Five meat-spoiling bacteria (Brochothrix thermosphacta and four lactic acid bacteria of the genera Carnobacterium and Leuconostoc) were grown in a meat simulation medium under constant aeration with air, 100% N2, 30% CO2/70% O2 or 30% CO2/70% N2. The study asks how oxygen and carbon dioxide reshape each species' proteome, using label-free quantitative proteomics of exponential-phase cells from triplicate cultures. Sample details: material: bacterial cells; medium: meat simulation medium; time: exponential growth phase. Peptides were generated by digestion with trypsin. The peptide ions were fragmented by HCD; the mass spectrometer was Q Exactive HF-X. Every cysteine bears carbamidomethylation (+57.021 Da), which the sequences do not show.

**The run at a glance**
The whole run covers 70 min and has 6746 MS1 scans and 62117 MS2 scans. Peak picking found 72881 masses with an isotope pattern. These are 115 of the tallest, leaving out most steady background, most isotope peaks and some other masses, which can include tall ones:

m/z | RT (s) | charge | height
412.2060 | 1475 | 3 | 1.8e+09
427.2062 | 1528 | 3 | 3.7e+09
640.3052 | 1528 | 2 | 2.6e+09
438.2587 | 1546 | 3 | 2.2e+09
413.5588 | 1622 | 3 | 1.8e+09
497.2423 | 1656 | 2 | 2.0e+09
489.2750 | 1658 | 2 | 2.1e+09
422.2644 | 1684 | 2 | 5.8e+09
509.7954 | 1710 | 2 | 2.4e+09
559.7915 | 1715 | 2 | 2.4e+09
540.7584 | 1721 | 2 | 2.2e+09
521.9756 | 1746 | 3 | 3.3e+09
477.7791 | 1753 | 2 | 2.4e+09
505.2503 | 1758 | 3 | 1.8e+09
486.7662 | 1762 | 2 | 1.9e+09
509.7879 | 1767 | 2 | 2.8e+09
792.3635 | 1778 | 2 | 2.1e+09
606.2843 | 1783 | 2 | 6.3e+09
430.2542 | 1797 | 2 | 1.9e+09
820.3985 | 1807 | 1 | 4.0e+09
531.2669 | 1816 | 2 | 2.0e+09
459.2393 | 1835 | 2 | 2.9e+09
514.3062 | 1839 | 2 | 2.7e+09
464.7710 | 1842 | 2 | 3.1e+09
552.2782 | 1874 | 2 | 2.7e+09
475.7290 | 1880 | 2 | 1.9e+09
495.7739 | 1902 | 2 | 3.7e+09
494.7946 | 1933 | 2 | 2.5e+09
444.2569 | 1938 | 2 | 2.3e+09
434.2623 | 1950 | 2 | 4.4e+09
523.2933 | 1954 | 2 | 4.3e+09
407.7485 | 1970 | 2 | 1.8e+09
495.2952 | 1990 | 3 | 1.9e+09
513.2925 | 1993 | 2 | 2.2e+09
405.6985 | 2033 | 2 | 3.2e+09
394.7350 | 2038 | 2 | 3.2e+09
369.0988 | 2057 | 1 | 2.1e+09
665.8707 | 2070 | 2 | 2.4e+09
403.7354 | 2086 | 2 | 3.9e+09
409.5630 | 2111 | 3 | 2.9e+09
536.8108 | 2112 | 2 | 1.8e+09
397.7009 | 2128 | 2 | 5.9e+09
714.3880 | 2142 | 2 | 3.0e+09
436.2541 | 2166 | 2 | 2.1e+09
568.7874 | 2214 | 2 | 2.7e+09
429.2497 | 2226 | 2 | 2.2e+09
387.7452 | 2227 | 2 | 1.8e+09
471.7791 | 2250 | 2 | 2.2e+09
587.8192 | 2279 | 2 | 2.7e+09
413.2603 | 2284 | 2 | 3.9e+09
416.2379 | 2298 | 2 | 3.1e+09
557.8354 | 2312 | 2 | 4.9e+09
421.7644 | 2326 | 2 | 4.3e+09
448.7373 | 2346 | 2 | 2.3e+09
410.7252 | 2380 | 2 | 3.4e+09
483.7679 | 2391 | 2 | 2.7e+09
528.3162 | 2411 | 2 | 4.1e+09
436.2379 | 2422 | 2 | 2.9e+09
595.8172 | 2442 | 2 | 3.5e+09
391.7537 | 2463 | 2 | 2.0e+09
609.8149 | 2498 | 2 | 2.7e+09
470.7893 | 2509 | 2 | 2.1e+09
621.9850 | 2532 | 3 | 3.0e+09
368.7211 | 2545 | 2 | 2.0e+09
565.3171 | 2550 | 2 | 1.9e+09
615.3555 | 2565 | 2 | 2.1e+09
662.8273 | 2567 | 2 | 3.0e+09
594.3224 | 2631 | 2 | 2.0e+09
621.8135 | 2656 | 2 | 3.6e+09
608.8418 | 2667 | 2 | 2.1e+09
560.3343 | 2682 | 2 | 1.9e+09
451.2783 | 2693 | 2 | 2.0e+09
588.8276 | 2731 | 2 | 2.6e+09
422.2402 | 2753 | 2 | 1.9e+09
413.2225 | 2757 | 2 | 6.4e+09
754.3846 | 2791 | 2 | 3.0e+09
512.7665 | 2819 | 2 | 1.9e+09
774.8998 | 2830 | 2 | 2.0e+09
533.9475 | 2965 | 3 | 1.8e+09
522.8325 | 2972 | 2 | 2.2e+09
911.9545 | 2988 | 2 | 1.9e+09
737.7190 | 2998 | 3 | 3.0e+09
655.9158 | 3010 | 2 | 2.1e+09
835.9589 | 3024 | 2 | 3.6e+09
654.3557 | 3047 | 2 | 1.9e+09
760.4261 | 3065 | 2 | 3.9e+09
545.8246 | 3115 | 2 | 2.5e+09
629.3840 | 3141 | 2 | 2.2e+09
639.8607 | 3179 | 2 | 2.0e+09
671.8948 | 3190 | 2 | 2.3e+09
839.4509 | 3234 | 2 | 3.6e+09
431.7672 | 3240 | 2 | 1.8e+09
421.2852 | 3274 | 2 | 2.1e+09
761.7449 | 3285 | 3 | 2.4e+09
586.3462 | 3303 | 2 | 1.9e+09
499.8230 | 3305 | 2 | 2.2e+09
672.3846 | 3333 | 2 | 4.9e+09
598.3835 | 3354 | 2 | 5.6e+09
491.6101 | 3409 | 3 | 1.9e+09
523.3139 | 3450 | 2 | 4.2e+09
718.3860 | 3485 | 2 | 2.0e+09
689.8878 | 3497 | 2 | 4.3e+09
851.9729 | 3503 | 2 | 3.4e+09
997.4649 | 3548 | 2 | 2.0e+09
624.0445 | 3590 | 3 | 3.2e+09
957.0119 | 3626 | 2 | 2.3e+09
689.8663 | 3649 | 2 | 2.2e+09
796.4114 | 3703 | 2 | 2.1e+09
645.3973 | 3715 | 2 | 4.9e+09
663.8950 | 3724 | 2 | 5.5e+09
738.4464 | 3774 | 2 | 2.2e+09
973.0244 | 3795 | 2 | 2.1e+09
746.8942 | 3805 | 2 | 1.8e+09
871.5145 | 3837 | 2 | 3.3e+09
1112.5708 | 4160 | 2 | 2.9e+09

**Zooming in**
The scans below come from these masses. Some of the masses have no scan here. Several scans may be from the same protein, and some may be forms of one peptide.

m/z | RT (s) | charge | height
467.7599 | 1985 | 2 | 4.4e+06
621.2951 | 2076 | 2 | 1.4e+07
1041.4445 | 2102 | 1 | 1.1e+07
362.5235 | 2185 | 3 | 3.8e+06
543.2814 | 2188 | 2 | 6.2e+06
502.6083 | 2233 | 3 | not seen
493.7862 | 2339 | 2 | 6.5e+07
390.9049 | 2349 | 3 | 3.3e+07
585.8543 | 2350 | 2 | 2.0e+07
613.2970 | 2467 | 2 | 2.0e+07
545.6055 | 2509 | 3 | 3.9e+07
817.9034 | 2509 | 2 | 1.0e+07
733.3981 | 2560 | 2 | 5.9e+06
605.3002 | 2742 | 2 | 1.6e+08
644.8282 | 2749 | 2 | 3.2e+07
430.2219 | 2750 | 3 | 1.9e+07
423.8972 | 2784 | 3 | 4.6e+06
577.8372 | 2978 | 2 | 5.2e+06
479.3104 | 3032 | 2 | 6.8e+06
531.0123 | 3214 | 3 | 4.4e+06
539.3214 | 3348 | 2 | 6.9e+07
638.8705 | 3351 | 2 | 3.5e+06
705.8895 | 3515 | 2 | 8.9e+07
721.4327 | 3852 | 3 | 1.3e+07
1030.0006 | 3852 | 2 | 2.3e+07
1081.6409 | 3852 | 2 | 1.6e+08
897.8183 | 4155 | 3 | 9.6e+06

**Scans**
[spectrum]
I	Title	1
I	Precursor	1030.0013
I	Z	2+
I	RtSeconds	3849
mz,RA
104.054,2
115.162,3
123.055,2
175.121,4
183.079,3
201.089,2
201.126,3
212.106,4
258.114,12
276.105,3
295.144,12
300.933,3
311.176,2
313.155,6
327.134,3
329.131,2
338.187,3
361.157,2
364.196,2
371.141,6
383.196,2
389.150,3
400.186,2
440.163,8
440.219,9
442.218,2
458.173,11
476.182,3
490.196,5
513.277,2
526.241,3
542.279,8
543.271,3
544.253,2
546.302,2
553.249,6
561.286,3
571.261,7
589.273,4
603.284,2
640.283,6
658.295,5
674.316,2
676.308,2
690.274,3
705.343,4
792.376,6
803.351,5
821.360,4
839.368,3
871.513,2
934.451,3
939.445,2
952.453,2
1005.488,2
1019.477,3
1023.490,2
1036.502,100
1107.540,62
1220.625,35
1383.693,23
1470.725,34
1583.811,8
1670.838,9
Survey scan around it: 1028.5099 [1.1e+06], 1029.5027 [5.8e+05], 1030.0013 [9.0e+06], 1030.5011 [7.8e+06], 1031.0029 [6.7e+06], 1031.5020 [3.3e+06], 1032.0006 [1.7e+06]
Labelled peaks: 104.054: M immonium; 175.121: y(1); 183.079: b(2)-H2O; 201.089: b(2); 201.126: int SL; 258.114: b(3); 276.105: int GMS; 338.187: y(2); 361.157: a(4); 371.141: b(4)-H2O; 389.150: b(4); 458.173: b(5)-H2O; 476.182: b(5); 542.279: y(4); 571.261: b(6)-H2O; 589.273: b(6); 658.295: b(7)-H2O; 676.308: b(7); 705.343: y(5); 792.376: y(6); 821.360: b(8)-H2O; 839.368: b(8); 934.451: b(9)-H2O; 939.445: y(7); 952.453: b(9); 1005.488: b(10)-H2O; 1019.477: y(8)-NH3; 1023.490: b(10); 1036.502: y(8); 1107.540: y(9); 1220.625: y(10); 1383.693: y(11); 1470.725: y(12); 1583.811: y(13); 1670.838: y(14)
Putative peptide: EAGMSLSYLAPFSYGFYR
Certainty: confident, 99%
Other candidates: none
Source protein: N-acetyltransferase domain-containing protein (CKN69_01220, A0A7Z8G5A2)

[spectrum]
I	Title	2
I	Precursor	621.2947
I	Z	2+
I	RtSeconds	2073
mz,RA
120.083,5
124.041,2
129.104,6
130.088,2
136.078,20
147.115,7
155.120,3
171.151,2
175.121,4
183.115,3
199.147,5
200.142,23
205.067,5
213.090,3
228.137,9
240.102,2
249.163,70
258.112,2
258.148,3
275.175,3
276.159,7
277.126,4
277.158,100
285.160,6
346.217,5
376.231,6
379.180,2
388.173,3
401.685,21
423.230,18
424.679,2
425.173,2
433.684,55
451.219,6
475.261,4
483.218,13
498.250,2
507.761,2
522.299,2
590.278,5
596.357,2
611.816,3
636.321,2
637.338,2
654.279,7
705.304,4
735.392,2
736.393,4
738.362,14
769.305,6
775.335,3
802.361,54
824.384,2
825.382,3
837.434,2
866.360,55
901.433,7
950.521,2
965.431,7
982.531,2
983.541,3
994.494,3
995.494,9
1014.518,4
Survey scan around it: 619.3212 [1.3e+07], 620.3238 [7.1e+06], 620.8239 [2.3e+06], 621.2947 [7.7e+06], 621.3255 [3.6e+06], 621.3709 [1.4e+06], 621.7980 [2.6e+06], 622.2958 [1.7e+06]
Labelled peaks: 136.078: Y immonium; 175.121: y(1); 205.067: int M[Oxidation]G; 213.090: int PD; 249.163: a(2); 277.158: b(2); 376.231: b(3); 379.180: y(3); 401.685: y(7)-CH4SO++; 424.679: y(7)-H2O++; 425.173: y(7)-NH3++; 433.684: y(7)++; 451.219: y(8)-CH4SO++; 483.218: y(8)++; 590.278: y(5)-CH4SO; 654.279: y(5); 705.304: y(6)-CH4SO; 769.305: y(6); 802.361: y(7)-CH4SO; 866.360: y(7); 901.433: y(8)-CH4SO; 965.431: y(8)
Putative peptide: LYVPDQM[Oxidation]GM[Oxidation]R
Certainty: confident, 99%
Other candidates: none
Source protein: Cell division protein FtsA (ftsA, A0A5F0MCU1)

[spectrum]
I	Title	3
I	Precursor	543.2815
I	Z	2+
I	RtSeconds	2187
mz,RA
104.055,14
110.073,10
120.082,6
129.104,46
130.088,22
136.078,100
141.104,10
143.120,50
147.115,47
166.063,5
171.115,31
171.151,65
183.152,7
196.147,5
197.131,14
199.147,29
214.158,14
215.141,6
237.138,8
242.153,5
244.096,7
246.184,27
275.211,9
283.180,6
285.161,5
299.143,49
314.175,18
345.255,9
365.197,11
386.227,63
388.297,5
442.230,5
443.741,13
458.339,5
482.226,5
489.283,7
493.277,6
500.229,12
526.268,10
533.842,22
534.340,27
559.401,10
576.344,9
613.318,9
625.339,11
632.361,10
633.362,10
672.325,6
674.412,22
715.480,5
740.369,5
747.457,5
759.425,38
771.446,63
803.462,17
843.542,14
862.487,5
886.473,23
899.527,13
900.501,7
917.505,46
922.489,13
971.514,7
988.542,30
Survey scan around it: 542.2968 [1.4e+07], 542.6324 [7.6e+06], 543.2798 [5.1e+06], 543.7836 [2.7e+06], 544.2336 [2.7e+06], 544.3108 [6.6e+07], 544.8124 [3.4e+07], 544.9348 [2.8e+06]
Labelled peaks: 110.073: H immonium; 120.082: F immonium; 130.088: y(1)-NH3; 136.078: Y immonium; 147.115: y(1); 299.143: a(2); 759.425: y(7); 922.489: y(8)
Putative peptide: YYGSFHALK
Certainty: probable, 90%
Other candidates: none
Source protein: Amino acid ABC transporter ATP-binding protein (MX635_10340, A0AAW8RGM2)

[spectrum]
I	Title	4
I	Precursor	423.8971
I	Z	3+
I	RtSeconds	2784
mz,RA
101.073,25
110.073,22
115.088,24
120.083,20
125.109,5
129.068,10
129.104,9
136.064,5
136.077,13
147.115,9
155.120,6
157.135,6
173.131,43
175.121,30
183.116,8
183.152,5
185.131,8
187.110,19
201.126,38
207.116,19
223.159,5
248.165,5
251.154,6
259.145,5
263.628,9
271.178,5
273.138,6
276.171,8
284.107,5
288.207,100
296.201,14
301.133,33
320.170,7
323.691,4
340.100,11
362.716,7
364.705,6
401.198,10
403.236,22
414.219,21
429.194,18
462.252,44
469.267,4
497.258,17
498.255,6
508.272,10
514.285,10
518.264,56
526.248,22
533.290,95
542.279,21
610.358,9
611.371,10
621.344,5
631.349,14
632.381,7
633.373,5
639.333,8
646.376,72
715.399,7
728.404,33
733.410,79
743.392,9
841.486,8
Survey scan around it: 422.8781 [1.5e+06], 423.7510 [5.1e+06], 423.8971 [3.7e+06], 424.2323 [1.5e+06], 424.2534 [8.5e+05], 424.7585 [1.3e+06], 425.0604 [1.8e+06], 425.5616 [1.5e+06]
Labelled peaks: 101.073: a(2); 110.073: H immonium; 129.068: b(2); 136.077: Y immonium; 175.121: y(1); 271.178: y(2)-NH3; 288.207: y(2); 320.170: b(6)++; 364.705: y(6)++; 401.198: a(4); 403.236: y(3); 414.219: int YHI; 429.194: b(4); 514.285: a(5); 518.264: y(4); 542.279: b(5); 631.349: y(5); 639.333: b(6); 728.404: y(6); 841.486: y(7)
Putative peptide: GAYHIPLDDLR
Certainty: confident, 99%
Other candidates: none
Source protein: CoA-disulfide reductase (CKN69_03535, A0A7Z8CZW8)
Probable second peptide in the scan: LSIAWTR, 2+, precursor 423.75. Ions: 201.126: b(2); 276.171: y(2); 462.252: y(3); 533.290: y(4); 646.376: y(5); 733.410: y(6)

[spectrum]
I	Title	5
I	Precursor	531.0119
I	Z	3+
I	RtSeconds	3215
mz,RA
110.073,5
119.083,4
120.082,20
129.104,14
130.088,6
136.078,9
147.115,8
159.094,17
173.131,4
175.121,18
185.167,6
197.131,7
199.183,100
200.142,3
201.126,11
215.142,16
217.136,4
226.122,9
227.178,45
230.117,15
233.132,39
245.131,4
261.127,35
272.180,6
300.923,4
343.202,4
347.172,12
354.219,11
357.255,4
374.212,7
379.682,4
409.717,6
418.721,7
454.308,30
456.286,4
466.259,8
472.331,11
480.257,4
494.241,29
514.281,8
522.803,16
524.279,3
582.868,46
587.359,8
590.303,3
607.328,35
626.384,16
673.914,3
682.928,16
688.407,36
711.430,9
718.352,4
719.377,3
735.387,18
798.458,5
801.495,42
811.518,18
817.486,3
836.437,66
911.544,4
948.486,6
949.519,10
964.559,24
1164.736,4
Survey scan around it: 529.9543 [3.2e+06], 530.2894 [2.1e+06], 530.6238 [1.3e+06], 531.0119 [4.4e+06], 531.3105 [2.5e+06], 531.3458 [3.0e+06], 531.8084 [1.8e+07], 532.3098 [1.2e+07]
Labelled peaks: 120.082: F immonium; 129.104: y(1)-H2O; 130.088: y(1)-NH3; 147.115: y(1); 199.183: a(2); 226.122: int PGA; 227.178: b(2); 354.219: int PGAK; 357.255: y(3); 454.308: y(4); 582.868: y(11)++; 626.384: y(12)++; 682.928: y(13)++; 811.518: y(7); 1164.736: y(11)
Putative peptide: LILSPGAKPFIPPIK
Certainty: confident, 99%
Other candidates: none
Source protein: CoA-disulfide reductase (CKN69_03535, A0A7Z8CZW8)
Probable second peptide in the scan: LLTQLFGDR, 2+, precursor 531.81. Ions: 175.121: y(1); 347.172: y(3); 456.286: b(4); 494.241: y(4); 607.328: y(5); 735.387: y(6); 836.437: y(7); 949.519: y(8)

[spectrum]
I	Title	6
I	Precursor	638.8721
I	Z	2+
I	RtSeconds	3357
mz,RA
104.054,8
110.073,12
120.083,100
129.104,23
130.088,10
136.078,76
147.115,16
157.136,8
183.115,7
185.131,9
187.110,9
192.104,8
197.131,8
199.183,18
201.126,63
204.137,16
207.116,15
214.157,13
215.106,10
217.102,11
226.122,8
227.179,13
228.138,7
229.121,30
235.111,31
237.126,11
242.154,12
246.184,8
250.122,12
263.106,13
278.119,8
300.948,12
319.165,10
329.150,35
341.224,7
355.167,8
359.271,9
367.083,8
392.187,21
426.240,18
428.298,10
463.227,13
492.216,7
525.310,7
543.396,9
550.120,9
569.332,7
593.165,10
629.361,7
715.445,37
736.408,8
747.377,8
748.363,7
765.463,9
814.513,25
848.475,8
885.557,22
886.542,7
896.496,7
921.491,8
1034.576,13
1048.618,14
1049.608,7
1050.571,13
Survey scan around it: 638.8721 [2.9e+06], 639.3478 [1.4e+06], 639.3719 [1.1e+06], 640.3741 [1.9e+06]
Labelled peaks: 129.104: y(1)-H2O; 130.088: y(1)-NH3; 136.078: Y immonium; 147.115: y(1); 201.126: a(2); 228.138: int AVG; 229.121: b(2); 246.184: y(2); 359.271: y(3); 392.187: b(3); 463.227: b(4); 543.396: y(5); 715.445: y(7); 814.513: y(8); 885.557: y(9); 1048.618: y(10)
Putative peptide: DIYAVGDAILVK
Certainty: confident, 99%
Other candidates: none
Source protein: CoA-disulfide reductase (CKN69_03535, A0A7Z8CZW8)

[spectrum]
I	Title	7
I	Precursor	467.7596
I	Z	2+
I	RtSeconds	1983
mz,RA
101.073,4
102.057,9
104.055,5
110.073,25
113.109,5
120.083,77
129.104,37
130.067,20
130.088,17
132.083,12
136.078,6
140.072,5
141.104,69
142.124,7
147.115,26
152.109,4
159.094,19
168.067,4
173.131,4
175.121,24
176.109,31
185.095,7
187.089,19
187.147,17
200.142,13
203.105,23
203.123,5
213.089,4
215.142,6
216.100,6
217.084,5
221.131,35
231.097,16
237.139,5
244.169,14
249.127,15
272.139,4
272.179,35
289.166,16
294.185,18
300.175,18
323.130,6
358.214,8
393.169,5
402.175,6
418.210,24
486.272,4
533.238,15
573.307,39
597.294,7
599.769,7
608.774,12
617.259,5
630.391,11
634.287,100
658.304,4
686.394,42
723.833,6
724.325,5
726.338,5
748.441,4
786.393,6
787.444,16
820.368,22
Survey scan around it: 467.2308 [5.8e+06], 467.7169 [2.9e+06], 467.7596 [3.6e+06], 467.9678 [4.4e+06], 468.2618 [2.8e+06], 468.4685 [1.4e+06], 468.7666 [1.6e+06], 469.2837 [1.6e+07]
Labelled peaks: 101.073: Q immonium; 120.083: F immonium; 129.104: y(1)-H2O; 130.088: y(1)-NH3; 147.115: y(1); 221.131: a(2); 244.169: y(2); 249.127: b(2); 358.214: y(3); 486.272: y(4); 573.307: y(5); 686.394: y(6); 787.444: y(7)
Putative peptide: FTISQNPK
Certainty: confident, 99%
Other candidates: none
Source protein: CoA-disulfide reductase (CKN69_03535, A0A7Z8CZW8)
Probable second peptide in the scan: LWTDENR, 2+, precursor 467.23. Ions: 175.121: y(1); 289.166: y(2); 300.175: b(2); 418.210: y(3); 533.238: y(4); 634.287: y(5); 820.368: y(6)

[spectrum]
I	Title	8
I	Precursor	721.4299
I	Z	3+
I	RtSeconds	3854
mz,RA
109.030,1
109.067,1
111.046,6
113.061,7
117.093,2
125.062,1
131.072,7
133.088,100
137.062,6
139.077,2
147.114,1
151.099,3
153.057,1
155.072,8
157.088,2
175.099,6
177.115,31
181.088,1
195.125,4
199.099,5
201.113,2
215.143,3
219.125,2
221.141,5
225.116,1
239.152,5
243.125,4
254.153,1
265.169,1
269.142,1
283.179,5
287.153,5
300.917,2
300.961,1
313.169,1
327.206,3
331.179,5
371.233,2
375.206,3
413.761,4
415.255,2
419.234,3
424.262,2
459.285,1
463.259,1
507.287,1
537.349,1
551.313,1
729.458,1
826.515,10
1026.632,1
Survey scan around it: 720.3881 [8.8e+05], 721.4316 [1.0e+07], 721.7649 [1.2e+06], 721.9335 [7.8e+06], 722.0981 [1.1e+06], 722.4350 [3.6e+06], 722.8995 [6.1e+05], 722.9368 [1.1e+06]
Labelled peaks: 147.114: y(1); 215.143: a(2); 413.761: y(8)++; 729.458: y(7); 826.515: y(8); 1026.632: y(10)
Putative peptide: ELPGGIVLTGGAASLPGVIELAK
Certainty: possible, 60%
Other candidates: none
Source protein: Cell division protein FtsA (ftsA, A0A5F0MCU1), if the peptide is right

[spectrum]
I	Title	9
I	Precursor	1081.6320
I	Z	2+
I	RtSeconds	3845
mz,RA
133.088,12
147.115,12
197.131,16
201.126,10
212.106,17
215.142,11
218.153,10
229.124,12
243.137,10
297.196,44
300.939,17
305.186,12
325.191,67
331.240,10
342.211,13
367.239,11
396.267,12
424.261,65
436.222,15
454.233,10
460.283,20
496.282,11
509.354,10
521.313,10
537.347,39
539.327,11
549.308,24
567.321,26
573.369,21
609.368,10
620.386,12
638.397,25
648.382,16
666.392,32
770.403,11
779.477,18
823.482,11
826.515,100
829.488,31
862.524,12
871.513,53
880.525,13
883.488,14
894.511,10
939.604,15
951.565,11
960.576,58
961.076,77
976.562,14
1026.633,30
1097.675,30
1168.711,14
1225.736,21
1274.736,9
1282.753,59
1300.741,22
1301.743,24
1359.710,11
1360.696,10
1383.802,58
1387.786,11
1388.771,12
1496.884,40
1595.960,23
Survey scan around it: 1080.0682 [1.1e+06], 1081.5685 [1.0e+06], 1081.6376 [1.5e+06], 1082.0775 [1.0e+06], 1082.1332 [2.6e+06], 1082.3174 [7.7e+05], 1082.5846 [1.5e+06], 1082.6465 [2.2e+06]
Labelled peaks: 147.115: y(1); 201.126: y(2)-NH3; 212.106: int PGG; 215.142: a(2); 218.153: y(2); 243.137: b(2); 325.191: int LPGG; 331.240: y(3); 367.239: int LPGV; 424.261: int PGGIV; 436.222: b(5)-H2O; 454.233: b(5); 460.283: y(4); 496.282: int PGVIE; 537.347: int PGGIVL; 539.327: a(6); 549.308: b(6)-H2O; 567.321: b(6); 573.369: y(5); 609.368: int PGVIEL; 638.397: a(7); 648.382: b(7)-H2O; 666.392: b(7); 779.477: b(8); 826.515: y(8); 880.525: b(9); 939.604: y(9); 951.565: y(21)-H2O++; 960.576: y(21)++; 961.076: y(21)++ iso1; 976.562: b(11)-H2O; 1026.633: y(10); 1097.675: y(11); 1168.711: y(12); 1225.736: y(13); 1282.753: y(14); 1383.802: y(15); 1496.884: y(16); 1595.960: y(17)
Putative peptide: ELPGGIVLTGGAASLPGVIELAK
Certainty: probable, 90%
Other candidates: none
Source protein: Cell division protein FtsA (ftsA, A0A5F0MCU1)
Probable second peptide in the scan: DLLNGNFSPNLFPNSLISAK, 2+, precursor 1081.08. Ions: 229.124: b(2); 305.186: y(3); 829.488: y(8); 1300.741: y(12); 1387.786: y(13)

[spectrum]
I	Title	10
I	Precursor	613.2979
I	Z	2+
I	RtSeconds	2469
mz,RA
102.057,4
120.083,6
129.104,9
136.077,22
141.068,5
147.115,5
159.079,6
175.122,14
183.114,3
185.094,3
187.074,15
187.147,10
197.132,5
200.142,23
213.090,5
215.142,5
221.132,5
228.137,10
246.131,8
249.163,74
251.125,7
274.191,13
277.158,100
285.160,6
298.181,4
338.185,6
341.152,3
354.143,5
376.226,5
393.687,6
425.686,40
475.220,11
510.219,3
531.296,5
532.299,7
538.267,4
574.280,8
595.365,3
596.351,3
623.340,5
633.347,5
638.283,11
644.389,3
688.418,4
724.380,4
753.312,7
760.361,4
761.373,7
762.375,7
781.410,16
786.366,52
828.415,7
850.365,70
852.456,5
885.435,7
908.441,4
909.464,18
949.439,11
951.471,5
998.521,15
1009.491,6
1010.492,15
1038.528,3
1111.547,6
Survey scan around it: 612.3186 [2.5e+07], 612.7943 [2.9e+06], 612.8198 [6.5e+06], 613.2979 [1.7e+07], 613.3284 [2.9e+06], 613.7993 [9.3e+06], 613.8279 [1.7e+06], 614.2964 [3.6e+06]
Relative to scan 2, this peptide measures about 15.99 Da lighter. The peaks in common include scan 2's b(2), b(3) and y(1). Shifted by that mass, divided by the ion's charge: scan 2's y(5) to 638.283, y(6) to 753.312, y(7) to 850.365, y(7)++ to 425.686, y(8) to 949.439.
Labelled peaks: 136.077: Y immonium; 175.122: y(1); 185.094: int PD-CO; 197.132: int VP; 213.090: int PD; 249.163: a(2); 277.158: b(2); 341.152: int PDQ; 376.226: b(3); 393.687: y(7)-CH4SO++; 425.686: y(7)++; 475.220: y(8)++; 510.219: y(4); 574.280: y(5)-CH4SO; 638.283: y(5); 753.312: y(6); 786.366: y(7)-CH4SO; 850.365: y(7); 885.435: y(8)-CH4SO; 949.439: y(8)
Putative peptide: LYVPDQM[Oxidation]GMR
Certainty: likely, 65%
Other candidates: LYVPDQMGM[Oxidation]R, unlikely, 35%
The fragments leave the site open.
Source protein: Cell division protein FtsA (ftsA, A0A5F0MCU1)

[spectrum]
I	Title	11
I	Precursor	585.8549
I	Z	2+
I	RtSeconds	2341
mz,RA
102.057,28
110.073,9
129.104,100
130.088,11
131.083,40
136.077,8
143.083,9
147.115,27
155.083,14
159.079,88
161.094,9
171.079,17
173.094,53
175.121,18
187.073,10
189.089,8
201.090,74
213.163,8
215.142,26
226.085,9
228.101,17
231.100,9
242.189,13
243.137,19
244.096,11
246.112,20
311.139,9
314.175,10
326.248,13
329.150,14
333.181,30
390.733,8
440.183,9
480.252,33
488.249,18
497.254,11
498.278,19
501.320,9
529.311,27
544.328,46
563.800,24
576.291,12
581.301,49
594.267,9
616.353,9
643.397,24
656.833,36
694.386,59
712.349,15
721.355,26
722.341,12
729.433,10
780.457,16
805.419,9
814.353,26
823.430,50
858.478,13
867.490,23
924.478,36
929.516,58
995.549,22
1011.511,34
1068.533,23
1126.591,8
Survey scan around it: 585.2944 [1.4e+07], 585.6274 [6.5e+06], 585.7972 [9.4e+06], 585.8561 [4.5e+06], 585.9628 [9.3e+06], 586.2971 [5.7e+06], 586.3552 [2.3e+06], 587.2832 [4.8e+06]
Labelled peaks: 102.057: E immonium; 175.121: y(1); 242.189: b(2); 501.320: y(5); 529.311: y(10)++; 616.353: y(6); 729.433: y(7); 858.478: y(8); 929.516: y(9)
Putative peptide: IKAELDVVGAR
Certainty: probable, 90%
Other candidates: none
Source protein: Cell division protein FtsA (ftsA, A0A5F0MCU1)
Probable second peptide in the scan: AEIEGEMGASHVGLQAR, 3+, precursor 585.63. Ions: 201.090: b(2); 314.175: b(3); 544.328: y(5); 643.397: y(6); 780.457: y(7); 867.490: y(8); 995.549: y(10); 1126.591: y(11)

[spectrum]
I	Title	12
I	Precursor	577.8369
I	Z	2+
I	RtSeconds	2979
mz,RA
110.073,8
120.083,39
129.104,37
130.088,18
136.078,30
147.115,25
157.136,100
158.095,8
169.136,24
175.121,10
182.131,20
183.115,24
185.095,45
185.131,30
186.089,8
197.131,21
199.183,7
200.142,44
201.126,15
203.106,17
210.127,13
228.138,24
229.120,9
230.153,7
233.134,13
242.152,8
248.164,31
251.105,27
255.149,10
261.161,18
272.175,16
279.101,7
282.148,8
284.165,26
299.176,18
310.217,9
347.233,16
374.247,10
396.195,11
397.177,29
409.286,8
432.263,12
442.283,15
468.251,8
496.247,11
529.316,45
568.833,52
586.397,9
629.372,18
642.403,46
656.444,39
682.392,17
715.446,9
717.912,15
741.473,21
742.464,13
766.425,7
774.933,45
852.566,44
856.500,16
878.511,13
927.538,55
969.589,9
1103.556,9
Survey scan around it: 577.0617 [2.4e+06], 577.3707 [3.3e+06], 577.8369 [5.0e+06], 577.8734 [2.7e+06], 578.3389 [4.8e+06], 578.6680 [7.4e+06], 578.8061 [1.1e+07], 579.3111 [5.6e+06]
Labelled peaks: 158.095: y(1)-NH3; 175.121: y(1); 200.142: a(2); 210.127: b(2)-H2O; 228.138: b(2); 255.149: y(2)-NH3; 272.175: y(2); 282.148: b(3)-NH3; 299.176: b(3); 396.195: b(4)-H2O; 397.177: b(4)-NH3; 442.283: y(4); 496.247: b(5)-NH3; 529.316: y(5); 568.833: prec-H2O++; 642.403: y(6); 741.473: y(7); 856.500: y(8); 927.538: y(9)
Putative peptide: QVADVLSGIPR
Certainty: confident, 99%
Other candidates: none
Source protein: CoA-disulfide reductase (CKN69_03535, A0A7Z8CZW8)
Probable second peptide in the scan: DYYEVLGVAK, 2+, precursor 578.81. Ions: 147.115: y(1); 279.101: b(2); 374.247: y(4); 586.397: y(6); 715.446: y(7); 878.511: y(8)

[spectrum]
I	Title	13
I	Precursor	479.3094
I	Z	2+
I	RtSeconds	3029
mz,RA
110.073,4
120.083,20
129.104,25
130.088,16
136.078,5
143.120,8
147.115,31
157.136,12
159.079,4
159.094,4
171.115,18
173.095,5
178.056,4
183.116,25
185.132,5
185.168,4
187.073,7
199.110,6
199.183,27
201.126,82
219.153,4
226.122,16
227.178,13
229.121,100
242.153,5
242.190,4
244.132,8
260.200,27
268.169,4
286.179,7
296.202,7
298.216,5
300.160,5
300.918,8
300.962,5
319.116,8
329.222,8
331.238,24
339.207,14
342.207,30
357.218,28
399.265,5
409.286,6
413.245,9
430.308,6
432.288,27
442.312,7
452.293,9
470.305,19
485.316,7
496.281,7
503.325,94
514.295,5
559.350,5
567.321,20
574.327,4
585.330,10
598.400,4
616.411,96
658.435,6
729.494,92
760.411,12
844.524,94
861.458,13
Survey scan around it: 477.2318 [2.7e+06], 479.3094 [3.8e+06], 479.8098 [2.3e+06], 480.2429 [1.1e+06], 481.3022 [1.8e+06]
Labelled peaks: 129.104: y(1)-H2O; 130.088: y(1)-NH3; 147.115: y(1); 157.136: int IA-CO; 173.095: int AT; 185.132: int IA; 199.183: int II-CO; 201.126: a(2); 226.122: int ATA-H2O; 227.178: int II; 229.121: b(2); 242.190: y(2)-H2O; 244.132: int ATA; 260.200: y(2); 268.169: int IAT-H2O; 286.179: int IAT; 298.216: int IIA; 331.238: y(3); 342.207: b(3); 357.218: int IATA; 399.265: int IIAT; 413.245: int DIIA; 432.288: y(4); 470.305: prec-H2O++; 485.316: y(5)-H2O; 503.325: y(5); 598.400: y(6)-H2O; 616.411: y(6); 729.494: y(7); 844.524: y(8)
Putative peptide: IDIIATAIK
Certainty: probable, 95%
Other candidates: none
Source protein: CoA-disulfide reductase (CKN69_03535, A0A7Z8CZW8)

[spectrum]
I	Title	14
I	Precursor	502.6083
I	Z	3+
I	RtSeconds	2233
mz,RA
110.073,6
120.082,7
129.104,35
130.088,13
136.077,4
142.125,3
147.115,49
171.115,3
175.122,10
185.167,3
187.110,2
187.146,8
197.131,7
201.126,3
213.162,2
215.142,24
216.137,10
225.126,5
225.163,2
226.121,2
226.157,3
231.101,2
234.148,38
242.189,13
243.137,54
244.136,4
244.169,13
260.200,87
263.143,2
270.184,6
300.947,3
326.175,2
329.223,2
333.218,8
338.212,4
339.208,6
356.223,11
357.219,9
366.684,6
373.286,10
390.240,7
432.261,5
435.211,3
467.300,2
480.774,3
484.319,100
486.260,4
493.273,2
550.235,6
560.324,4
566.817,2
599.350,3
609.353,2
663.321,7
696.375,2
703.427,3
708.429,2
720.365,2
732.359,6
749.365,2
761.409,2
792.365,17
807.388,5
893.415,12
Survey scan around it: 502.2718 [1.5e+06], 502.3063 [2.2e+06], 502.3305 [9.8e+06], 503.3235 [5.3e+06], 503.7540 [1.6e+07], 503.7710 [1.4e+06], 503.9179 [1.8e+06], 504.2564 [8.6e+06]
Labelled peaks: 175.122: y(1); 216.137: a(2); 226.121: b(2)-H2O; 244.136: b(2); 432.261: y(4); 486.260: b(4); 560.324: y(5); 566.817: y(10)++; 599.350: b(5); 720.365: y(6); 807.388: y(7)
Putative peptide: DKEIIVSCQSGLR selected as M+1
Certainty: likely, 75%
Other candidates: none
Source protein: CoA-disulfide reductase (CKN69_03535, A0A7Z8CZW8), if the peptide is right

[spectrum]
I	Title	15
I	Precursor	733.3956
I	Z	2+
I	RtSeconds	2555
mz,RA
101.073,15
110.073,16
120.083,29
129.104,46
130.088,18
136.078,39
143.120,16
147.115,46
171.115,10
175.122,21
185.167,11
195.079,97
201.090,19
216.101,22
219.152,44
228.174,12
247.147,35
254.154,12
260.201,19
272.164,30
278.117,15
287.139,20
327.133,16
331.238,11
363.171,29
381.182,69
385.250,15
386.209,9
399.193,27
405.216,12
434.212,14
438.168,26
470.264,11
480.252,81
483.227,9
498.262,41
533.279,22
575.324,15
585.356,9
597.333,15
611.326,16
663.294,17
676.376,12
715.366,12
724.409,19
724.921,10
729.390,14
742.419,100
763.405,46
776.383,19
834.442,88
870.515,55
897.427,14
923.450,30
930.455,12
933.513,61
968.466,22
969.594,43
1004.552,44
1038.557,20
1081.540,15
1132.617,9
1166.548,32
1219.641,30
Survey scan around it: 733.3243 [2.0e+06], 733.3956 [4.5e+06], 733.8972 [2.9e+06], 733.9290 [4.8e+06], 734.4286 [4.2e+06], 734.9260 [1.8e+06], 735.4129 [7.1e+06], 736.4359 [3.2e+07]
Labelled peaks: 101.073: Q immonium; 120.083: F immonium; 175.122: y(1); 219.152: a(2); 247.147: b(2); 254.154: int TGL-H2O; 272.164: int TGL; 287.139: y(2)-NH3; 363.171: int FSQ; 386.209: int SQAV; 405.216: y(3); 434.212: int FSQA; 533.279: b(5); 575.324: y(5); 676.376: y(6); 763.405: y(7); 834.442: y(8); 933.513: y(9); 1004.552: y(10); 1132.617: y(11); 1219.641: y(12)
Putative peptide: VFSQAVASTGLTER
Certainty: confident, 99%
Other candidates: none
Source protein: CoA-disulfide reductase (CKN69_03535, A0A7Z8CZW8)

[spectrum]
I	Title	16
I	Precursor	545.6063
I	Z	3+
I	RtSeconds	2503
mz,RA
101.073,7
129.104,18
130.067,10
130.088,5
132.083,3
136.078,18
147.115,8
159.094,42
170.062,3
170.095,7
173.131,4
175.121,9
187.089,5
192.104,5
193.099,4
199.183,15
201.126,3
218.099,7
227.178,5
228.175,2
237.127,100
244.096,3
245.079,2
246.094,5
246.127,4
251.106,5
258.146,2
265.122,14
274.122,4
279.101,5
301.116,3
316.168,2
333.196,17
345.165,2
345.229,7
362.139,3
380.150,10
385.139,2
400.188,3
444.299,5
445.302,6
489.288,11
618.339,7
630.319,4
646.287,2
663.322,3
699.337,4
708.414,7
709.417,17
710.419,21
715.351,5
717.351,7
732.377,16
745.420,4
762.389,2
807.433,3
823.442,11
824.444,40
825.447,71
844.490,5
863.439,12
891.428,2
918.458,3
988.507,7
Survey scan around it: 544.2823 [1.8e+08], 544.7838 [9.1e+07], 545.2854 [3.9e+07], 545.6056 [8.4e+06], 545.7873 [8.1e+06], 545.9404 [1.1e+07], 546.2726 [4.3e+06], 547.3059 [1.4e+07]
Labelled peaks: 129.104: y(1)-H2O; 130.088: y(1)-NH3; 147.115: y(1); 159.094: W immonium; 228.175: b(2); 316.168: y(2)-NH3; 333.196: y(2); 489.288: y(4); 618.339: y(5); 630.319: b(6); 699.337: b(7)-H2O; 715.351: y(6)-NH3; 717.351: b(7); 732.377: y(6); 918.458: y(7)
Putative peptide: VKDESASWNEGVWK
Certainty: confident, 99%
Other candidates: none
Source protein: N-acetyltransferase domain-containing protein (CKN69_01220, A0A7Z8G5A2)
Probable second peptide in the scan: TYDYTVGIR, 2+, precursor 544.28. Ions: 175.121: y(1); 265.122: b(2); 345.229: y(3); 380.150: b(3); 444.299: y(4); 708.414: y(6); 823.442: y(7)

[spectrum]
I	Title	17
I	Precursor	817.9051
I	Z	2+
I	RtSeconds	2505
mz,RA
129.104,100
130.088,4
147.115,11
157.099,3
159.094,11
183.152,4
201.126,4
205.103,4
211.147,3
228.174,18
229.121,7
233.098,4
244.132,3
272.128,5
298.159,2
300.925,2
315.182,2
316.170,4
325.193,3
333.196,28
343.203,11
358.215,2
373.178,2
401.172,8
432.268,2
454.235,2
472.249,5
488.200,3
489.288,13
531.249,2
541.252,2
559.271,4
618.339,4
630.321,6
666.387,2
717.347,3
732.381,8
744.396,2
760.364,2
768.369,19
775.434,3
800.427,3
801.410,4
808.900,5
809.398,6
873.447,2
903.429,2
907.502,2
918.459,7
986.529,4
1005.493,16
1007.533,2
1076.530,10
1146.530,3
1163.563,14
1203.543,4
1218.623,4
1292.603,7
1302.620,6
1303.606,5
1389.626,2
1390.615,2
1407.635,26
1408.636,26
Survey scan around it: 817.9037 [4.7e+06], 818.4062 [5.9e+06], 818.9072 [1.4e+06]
Same neutral mass as scan 16, in a different charge state and at about the same time. Shared peaks include that scan's b(2), b(6), b(7), y(1), y(2), y(4), y(6) and y(7).
Labelled peaks: 129.104: y(1)-H2O; 130.088: y(1)-NH3; 147.115: y(1); 157.099: int GV; 159.094: W immonium; 211.147: b(2)-NH3; 228.174: b(2); 244.132: int KD; 316.170: y(2)-NH3; 325.193: b(3)-H2O; 333.196: y(2); 343.203: b(3); 373.178: int KDE; 432.268: y(3); 454.235: b(4)-H2O; 472.249: b(4); 489.288: y(4); 630.321: b(6); 717.347: b(7); 732.381: y(6); 768.369: y(13)++; 808.900: prec-H2O++; 809.398: prec-NH3++; 903.429: b(8); 918.459: y(7); 1005.493: y(8); 1076.530: y(9); 1146.530: y(10)-NH3; 1163.563: y(10); 1203.543: b(11); 1292.603: y(11); 1302.620: b(12); 1389.626: y(12)-H2O; 1390.615: y(12)-NH3; 1407.635: y(12); 1408.636: y(12) iso1
Putative peptide: VKDESASWNEGVWK
Certainty: confident, 99%
Other candidates: none
Source protein: N-acetyltransferase domain-containing protein (CKN69_01220, A0A7Z8G5A2)

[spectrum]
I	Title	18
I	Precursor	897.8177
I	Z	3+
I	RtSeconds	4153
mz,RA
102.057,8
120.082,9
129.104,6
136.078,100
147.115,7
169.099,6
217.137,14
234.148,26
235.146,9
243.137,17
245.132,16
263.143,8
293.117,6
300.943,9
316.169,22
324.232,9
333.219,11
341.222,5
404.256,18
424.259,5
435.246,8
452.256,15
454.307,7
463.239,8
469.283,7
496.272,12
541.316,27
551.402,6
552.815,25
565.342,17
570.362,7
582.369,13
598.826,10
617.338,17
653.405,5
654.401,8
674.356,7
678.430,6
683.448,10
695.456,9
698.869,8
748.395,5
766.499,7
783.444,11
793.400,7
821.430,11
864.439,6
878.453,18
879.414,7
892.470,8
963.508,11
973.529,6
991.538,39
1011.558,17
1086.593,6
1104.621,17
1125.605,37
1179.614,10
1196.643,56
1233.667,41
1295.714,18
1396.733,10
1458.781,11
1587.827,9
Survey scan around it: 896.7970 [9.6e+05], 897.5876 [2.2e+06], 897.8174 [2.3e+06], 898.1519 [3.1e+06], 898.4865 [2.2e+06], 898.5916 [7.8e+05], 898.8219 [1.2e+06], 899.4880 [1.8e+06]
Labelled peaks: 102.057: E immonium; 120.082: F immonium; 129.104: y(1)-H2O; 136.078: Y immonium; 147.115: y(1); 169.099: int PA; 217.137: a(2); 234.148: y(2); 235.146: int YV-CO; 243.137: int IE; 245.132: b(2); 263.143: int YV; 293.117: int EY; 316.169: b(3); 333.219: y(3); 341.222: int GIGL; 404.256: y(4); 435.246: a(4); 463.239: b(4); 541.316: y(5); 598.826: y(11)++; 654.401: y(6); 783.444: y(7); 821.430: b(8); 878.453: b(9); 973.529: b(10)-H2O; 991.538: b(10); 1011.558: y(9); 1104.621: b(11); 1125.605: y(10); 1179.614: y(11)-NH3; 1196.643: y(11); 1233.667: b(12); 1295.714: y(12); 1396.733: b(13); 1458.781: y(13); 1587.827: y(14)
Putative peptide: FPAFSTGIGLIEYVANLDEIHAVSK
Certainty: possible, 50%
Other candidates: PFAFSTGIGLIEYVANLDEIHAVSK, possible, 50%
These differ by one swap of neighbours.
Source protein: Cell division protein FtsA (ftsA, A0A5F0MCU1), if the peptide is right

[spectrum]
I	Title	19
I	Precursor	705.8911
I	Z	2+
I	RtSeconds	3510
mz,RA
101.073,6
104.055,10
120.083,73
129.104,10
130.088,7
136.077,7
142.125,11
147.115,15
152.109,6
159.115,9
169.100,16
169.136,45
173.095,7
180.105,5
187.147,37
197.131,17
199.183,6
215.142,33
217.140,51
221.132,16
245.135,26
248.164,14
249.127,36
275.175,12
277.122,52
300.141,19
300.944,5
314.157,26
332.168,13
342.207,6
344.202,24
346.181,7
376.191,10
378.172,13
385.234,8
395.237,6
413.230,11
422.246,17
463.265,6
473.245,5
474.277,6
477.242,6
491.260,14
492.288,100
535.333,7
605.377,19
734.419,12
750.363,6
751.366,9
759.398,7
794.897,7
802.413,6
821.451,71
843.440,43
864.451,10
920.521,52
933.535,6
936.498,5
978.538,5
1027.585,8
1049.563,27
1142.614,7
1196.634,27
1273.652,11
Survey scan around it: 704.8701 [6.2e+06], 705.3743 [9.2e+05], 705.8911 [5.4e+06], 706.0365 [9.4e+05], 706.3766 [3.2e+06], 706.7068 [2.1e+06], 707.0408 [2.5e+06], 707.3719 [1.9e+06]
Labelled peaks: 120.083: F immonium; 129.104: y(1)-H2O; 130.088: y(1)-NH3; 147.115: y(1); 187.147: a(2); 197.131: b(2)-H2O; 215.142: b(2); 221.132: int TF-CO; 248.164: y(2); 249.127: int TF; 277.122: int FE; 344.202: b(3)-H2O; 346.181: int PFT; 376.191: int FEV; 378.172: int TFE; 395.237: y(3); 473.245: b(4)-H2O; 474.277: y(4)-H2O; 477.242: int TFEV; 491.260: b(4); 492.288: y(4); 605.377: y(5); 734.419: y(6); 821.451: y(7); 920.521: y(8); 1049.563: y(9); 1196.634: y(10)
Putative peptide: LTFEVSELPFTK
Certainty: confident, 99%
Other candidates: none
Source protein: N-acetyltransferase domain-containing protein (CKN69_01220, A0A7Z8G5A2)
Probable second peptide in the scan: IMSVPAMIMDHQQVIFGAK, 3+, precursor 706.04. Ions: 245.135: b(2); 275.175: y(3); 332.168: b(3); 422.246: y(4); 535.333: y(5); 1027.585: y(9); 1142.614: y(10); 1273.652: y(11)

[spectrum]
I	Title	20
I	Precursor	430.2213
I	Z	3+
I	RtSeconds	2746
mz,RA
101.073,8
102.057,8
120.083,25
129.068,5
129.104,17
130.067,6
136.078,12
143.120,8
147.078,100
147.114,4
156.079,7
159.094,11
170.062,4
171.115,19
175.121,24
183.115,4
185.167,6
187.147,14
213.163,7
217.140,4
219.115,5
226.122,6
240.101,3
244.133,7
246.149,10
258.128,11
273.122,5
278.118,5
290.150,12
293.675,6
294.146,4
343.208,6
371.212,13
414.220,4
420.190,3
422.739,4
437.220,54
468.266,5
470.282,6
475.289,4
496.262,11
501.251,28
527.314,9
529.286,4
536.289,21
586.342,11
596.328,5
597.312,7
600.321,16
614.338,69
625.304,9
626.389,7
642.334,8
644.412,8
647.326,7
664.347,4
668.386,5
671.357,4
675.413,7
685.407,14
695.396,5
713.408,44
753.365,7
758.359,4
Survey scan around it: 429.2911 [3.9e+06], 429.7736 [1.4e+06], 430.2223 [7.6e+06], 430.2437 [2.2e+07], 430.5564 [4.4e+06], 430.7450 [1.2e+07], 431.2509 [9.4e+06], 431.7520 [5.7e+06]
Labelled peaks: 101.073: Q immonium; 102.057: E immonium; 120.083: F immonium; 136.078: Y immonium; 175.121: y(1); 219.115: y(3)++; 273.122: y(2)-NH3; 290.150: y(2); 420.190: y(3)-NH3; 437.220: y(3); 468.266: a(4); 496.262: b(4); 536.289: y(4); 597.312: a(5); 625.304: b(5); 647.326: y(5)-NH3; 664.347: y(5); 753.365: b(6)
Putative peptide: KYGFEQVFDR
Certainty: confident, 99%
Other candidates: none
Source protein: N-acetyltransferase domain-containing protein (CKN69_01220, A0A7Z8G5A2)

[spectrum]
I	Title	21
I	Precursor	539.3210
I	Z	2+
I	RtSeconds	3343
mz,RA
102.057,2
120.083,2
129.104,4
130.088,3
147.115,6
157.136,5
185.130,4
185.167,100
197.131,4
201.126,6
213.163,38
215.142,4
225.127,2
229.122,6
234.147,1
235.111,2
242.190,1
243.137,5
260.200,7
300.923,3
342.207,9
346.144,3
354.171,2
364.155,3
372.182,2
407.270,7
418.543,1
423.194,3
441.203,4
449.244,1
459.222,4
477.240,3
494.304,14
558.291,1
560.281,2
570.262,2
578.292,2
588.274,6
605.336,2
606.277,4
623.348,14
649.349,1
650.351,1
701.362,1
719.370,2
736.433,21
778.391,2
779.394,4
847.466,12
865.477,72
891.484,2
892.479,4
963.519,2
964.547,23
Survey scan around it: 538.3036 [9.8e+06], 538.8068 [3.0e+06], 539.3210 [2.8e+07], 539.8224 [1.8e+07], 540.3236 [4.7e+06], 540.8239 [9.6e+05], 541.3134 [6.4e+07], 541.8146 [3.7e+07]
Labelled peaks: 102.057: E immonium; 120.083: F immonium; 129.104: y(1)-H2O; 130.088: y(1)-NH3; 147.115: y(1); 185.167: a(2); 201.126: int VE-CO; 213.163: b(2); 215.142: int EI-CO; 225.127: int EI-H2O; 229.122: int VE; 235.111: int SF; 242.190: y(2)-H2O; 243.137: int EI; 260.200: y(2); 342.207: b(3); 346.144: int ESF-H2O; 354.171: int EIE-H2O; 364.155: int ESF; 372.182: int EIE; 407.270: y(3); 477.240: int IESF; 494.304: y(4); 605.336: y(5)-H2O; 623.348: y(5); 736.433: y(6); 847.466: y(7)-H2O; 865.477: y(7); 964.547: y(8)
Putative peptide: IVEIESFLK
Certainty: confident, 99%
Other candidates: none
Source protein: N-acetyltransferase domain-containing protein (CKN69_01220, A0A7Z8G5A2)

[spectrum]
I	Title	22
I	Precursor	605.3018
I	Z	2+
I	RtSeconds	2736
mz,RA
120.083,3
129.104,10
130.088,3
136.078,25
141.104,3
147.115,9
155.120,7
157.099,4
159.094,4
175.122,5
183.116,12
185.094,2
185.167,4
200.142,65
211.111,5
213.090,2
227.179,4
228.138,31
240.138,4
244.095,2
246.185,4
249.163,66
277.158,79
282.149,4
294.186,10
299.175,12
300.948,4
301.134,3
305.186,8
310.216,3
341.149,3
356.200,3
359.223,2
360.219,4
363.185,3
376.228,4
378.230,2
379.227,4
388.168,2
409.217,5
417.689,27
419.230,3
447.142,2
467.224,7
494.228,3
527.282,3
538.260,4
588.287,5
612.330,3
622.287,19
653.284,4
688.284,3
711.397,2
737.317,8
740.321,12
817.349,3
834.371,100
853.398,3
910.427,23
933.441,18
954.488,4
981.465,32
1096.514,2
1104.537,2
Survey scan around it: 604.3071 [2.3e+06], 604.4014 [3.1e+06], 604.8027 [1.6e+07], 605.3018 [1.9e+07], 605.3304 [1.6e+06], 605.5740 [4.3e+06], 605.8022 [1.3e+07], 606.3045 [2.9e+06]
Against scan 2, this peptide measures about 31.99 Da lighter. Shared peaks include that scan's b(2), b(3) and y(1). Moved by the same mass, divided by the ion's charge: scan 2's y(5) to 622.287, y(6) to 737.317, y(7) to 834.371, y(7)++ to 417.689, y(8) to 933.441.
Labelled peaks: 136.078: Y immonium; 175.122: y(1); 185.094: int PD-CO; 213.090: int PD; 244.095: int DQ; 249.163: a(2); 277.158: b(2); 341.149: int PDQ; 363.185: y(3); 376.228: b(3); 417.689: y(7)++; 467.224: y(8)++; 494.228: y(4); 622.287: y(5); 737.317: y(6); 817.349: y(7)-NH3; 834.371: y(7); 933.441: y(8); 1096.514: y(9)
Putative peptide: LYVPDQMGMR
Certainty: confident, 99%
Other candidates: none
Source protein: Cell division protein FtsA (ftsA, A0A5F0MCU1)

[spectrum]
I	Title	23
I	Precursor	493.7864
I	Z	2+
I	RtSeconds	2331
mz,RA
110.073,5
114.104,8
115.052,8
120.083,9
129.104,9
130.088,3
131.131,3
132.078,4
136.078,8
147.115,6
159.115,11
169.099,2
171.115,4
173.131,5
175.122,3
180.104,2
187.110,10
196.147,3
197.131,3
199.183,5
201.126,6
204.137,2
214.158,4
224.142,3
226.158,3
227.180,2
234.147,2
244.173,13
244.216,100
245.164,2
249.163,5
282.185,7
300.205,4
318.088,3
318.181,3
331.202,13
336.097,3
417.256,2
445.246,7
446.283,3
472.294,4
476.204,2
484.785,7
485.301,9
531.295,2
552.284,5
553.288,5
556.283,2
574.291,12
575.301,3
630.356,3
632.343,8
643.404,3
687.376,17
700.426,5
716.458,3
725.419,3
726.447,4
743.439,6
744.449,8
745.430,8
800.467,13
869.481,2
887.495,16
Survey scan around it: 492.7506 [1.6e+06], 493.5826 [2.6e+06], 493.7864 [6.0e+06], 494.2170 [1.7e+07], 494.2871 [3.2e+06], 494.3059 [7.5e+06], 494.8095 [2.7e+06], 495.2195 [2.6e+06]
Labelled peaks: 129.104: y(1)-H2O; 130.088: y(1)-NH3; 147.115: y(1); 159.115: a(2); 169.099: b(2)-H2O; 187.110: b(2); 234.147: y(2); 282.185: b(3)-H2O; 331.202: y(3); 445.246: y(4); 484.785: prec-H2O++; 556.283: y(5)-H2O; 574.291: y(5); 687.376: y(6); 800.467: y(7); 869.481: y(8)-H2O; 887.495: y(8)
Putative peptide: VSLLENPSK
Certainty: confident, 99%
Other candidates: none
Source protein: N-acetyltransferase domain-containing protein (CKN69_01220, A0A7Z8G5A2)

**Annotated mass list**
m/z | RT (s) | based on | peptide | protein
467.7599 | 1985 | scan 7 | FTISQNPK | CoA-disulfide reductase (A0A7Z8CZW8)
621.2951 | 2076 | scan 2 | LYVPDQM[Oxidation]GM[Oxidation]R | ftsA
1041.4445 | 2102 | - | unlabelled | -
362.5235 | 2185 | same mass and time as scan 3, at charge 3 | YYGSFHALK | Amino acid ABC transporter ATP-binding protein (A0AAW8RGM2)
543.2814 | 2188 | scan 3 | YYGSFHALK | Amino acid ABC transporter ATP-binding protein (A0AAW8RGM2)
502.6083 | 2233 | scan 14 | DKEIIVSCQSGLR selected as M+1 (uncertain) | CoA-disulfide reductase (A0A7Z8CZW8), if the peptide is right
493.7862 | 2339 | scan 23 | VSLLENPSK | N-acetyltransferase domain-containing protein (A0A7Z8G5A2)
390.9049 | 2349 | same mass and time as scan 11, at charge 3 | IKAELDVVGAR | ftsA
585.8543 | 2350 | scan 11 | IKAELDVVGAR | ftsA
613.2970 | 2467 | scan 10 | LYVPDQM[Oxidation]GMR (site uncertain) | ftsA
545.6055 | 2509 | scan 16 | VKDESASWNEGVWK | N-acetyltransferase domain-containing protein (A0A7Z8G5A2)
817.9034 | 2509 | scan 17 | VKDESASWNEGVWK | N-acetyltransferase domain-containing protein (A0A7Z8G5A2)
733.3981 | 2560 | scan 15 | VFSQAVASTGLTER | CoA-disulfide reductase (A0A7Z8CZW8)
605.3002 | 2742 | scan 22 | LYVPDQMGMR | ftsA
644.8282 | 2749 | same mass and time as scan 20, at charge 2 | KYGFEQVFDR | N-acetyltransferase domain-containing protein (A0A7Z8G5A2)
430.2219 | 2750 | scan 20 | KYGFEQVFDR | N-acetyltransferase domain-containing protein (A0A7Z8G5A2)
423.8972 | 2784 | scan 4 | GAYHIPLDDLR | CoA-disulfide reductase (A0A7Z8CZW8)
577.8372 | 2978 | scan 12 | QVADVLSGIPR | CoA-disulfide reductase (A0A7Z8CZW8)
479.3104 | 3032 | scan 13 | IDIIATAIK | CoA-disulfide reductase (A0A7Z8CZW8)
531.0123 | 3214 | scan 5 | LILSPGAKPFIPPIK | CoA-disulfide reductase (A0A7Z8CZW8)
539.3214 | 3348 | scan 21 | IVEIESFLK | N-acetyltransferase domain-containing protein (A0A7Z8G5A2)
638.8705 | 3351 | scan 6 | DIYAVGDAILVK | CoA-disulfide reductase (A0A7Z8CZW8)
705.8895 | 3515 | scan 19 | LTFEVSELPFTK | N-acetyltransferase domain-containing protein (A0A7Z8G5A2)
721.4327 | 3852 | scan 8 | ELPGGIVLTGGAASLPGVIELAK (uncertain) | ftsA, if the peptide is right
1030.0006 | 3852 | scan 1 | EAGMSLSYLAPFSYGFYR | N-acetyltransferase domain-containing protein (A0A7Z8G5A2)
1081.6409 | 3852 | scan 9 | ELPGGIVLTGGAASLPGVIELAK | ftsA
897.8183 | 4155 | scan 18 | FPAFSTGIGLIEYVANLDEIHAVSK (only a guess) | ftsA, if the peptide is right

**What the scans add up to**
- Scans 1, 16, 17, 19, 20, 21 and 23: 6 peptides of N-acetyltransferase domain-containing protein (CKN69_01220, A0A7Z8G5A2). These scans cover residues 104-131, 134-145, 281-289, 305-318 and 328-336 of its 394 residues.
- Scans 2, 9, 10, 11 and 22: 3 peptides of Cell division protein FtsA (ftsA, A0A5F0MCU1). These scans cover residues 306-339 and 348-357 of its 436 residues. Scans 8 and 18 may belong here too.
- Scans 4, 5, 6, 7, 12, 13 and 15: 7 peptides of CoA-disulfide reductase (CKN69_03535, A0A7Z8CZW8). These scans cover residues 106-120, 143-150, 274-285, 307-317, 330-343, 400-408 and 483-493 of its 549 residues. Scan 14 may belong here too.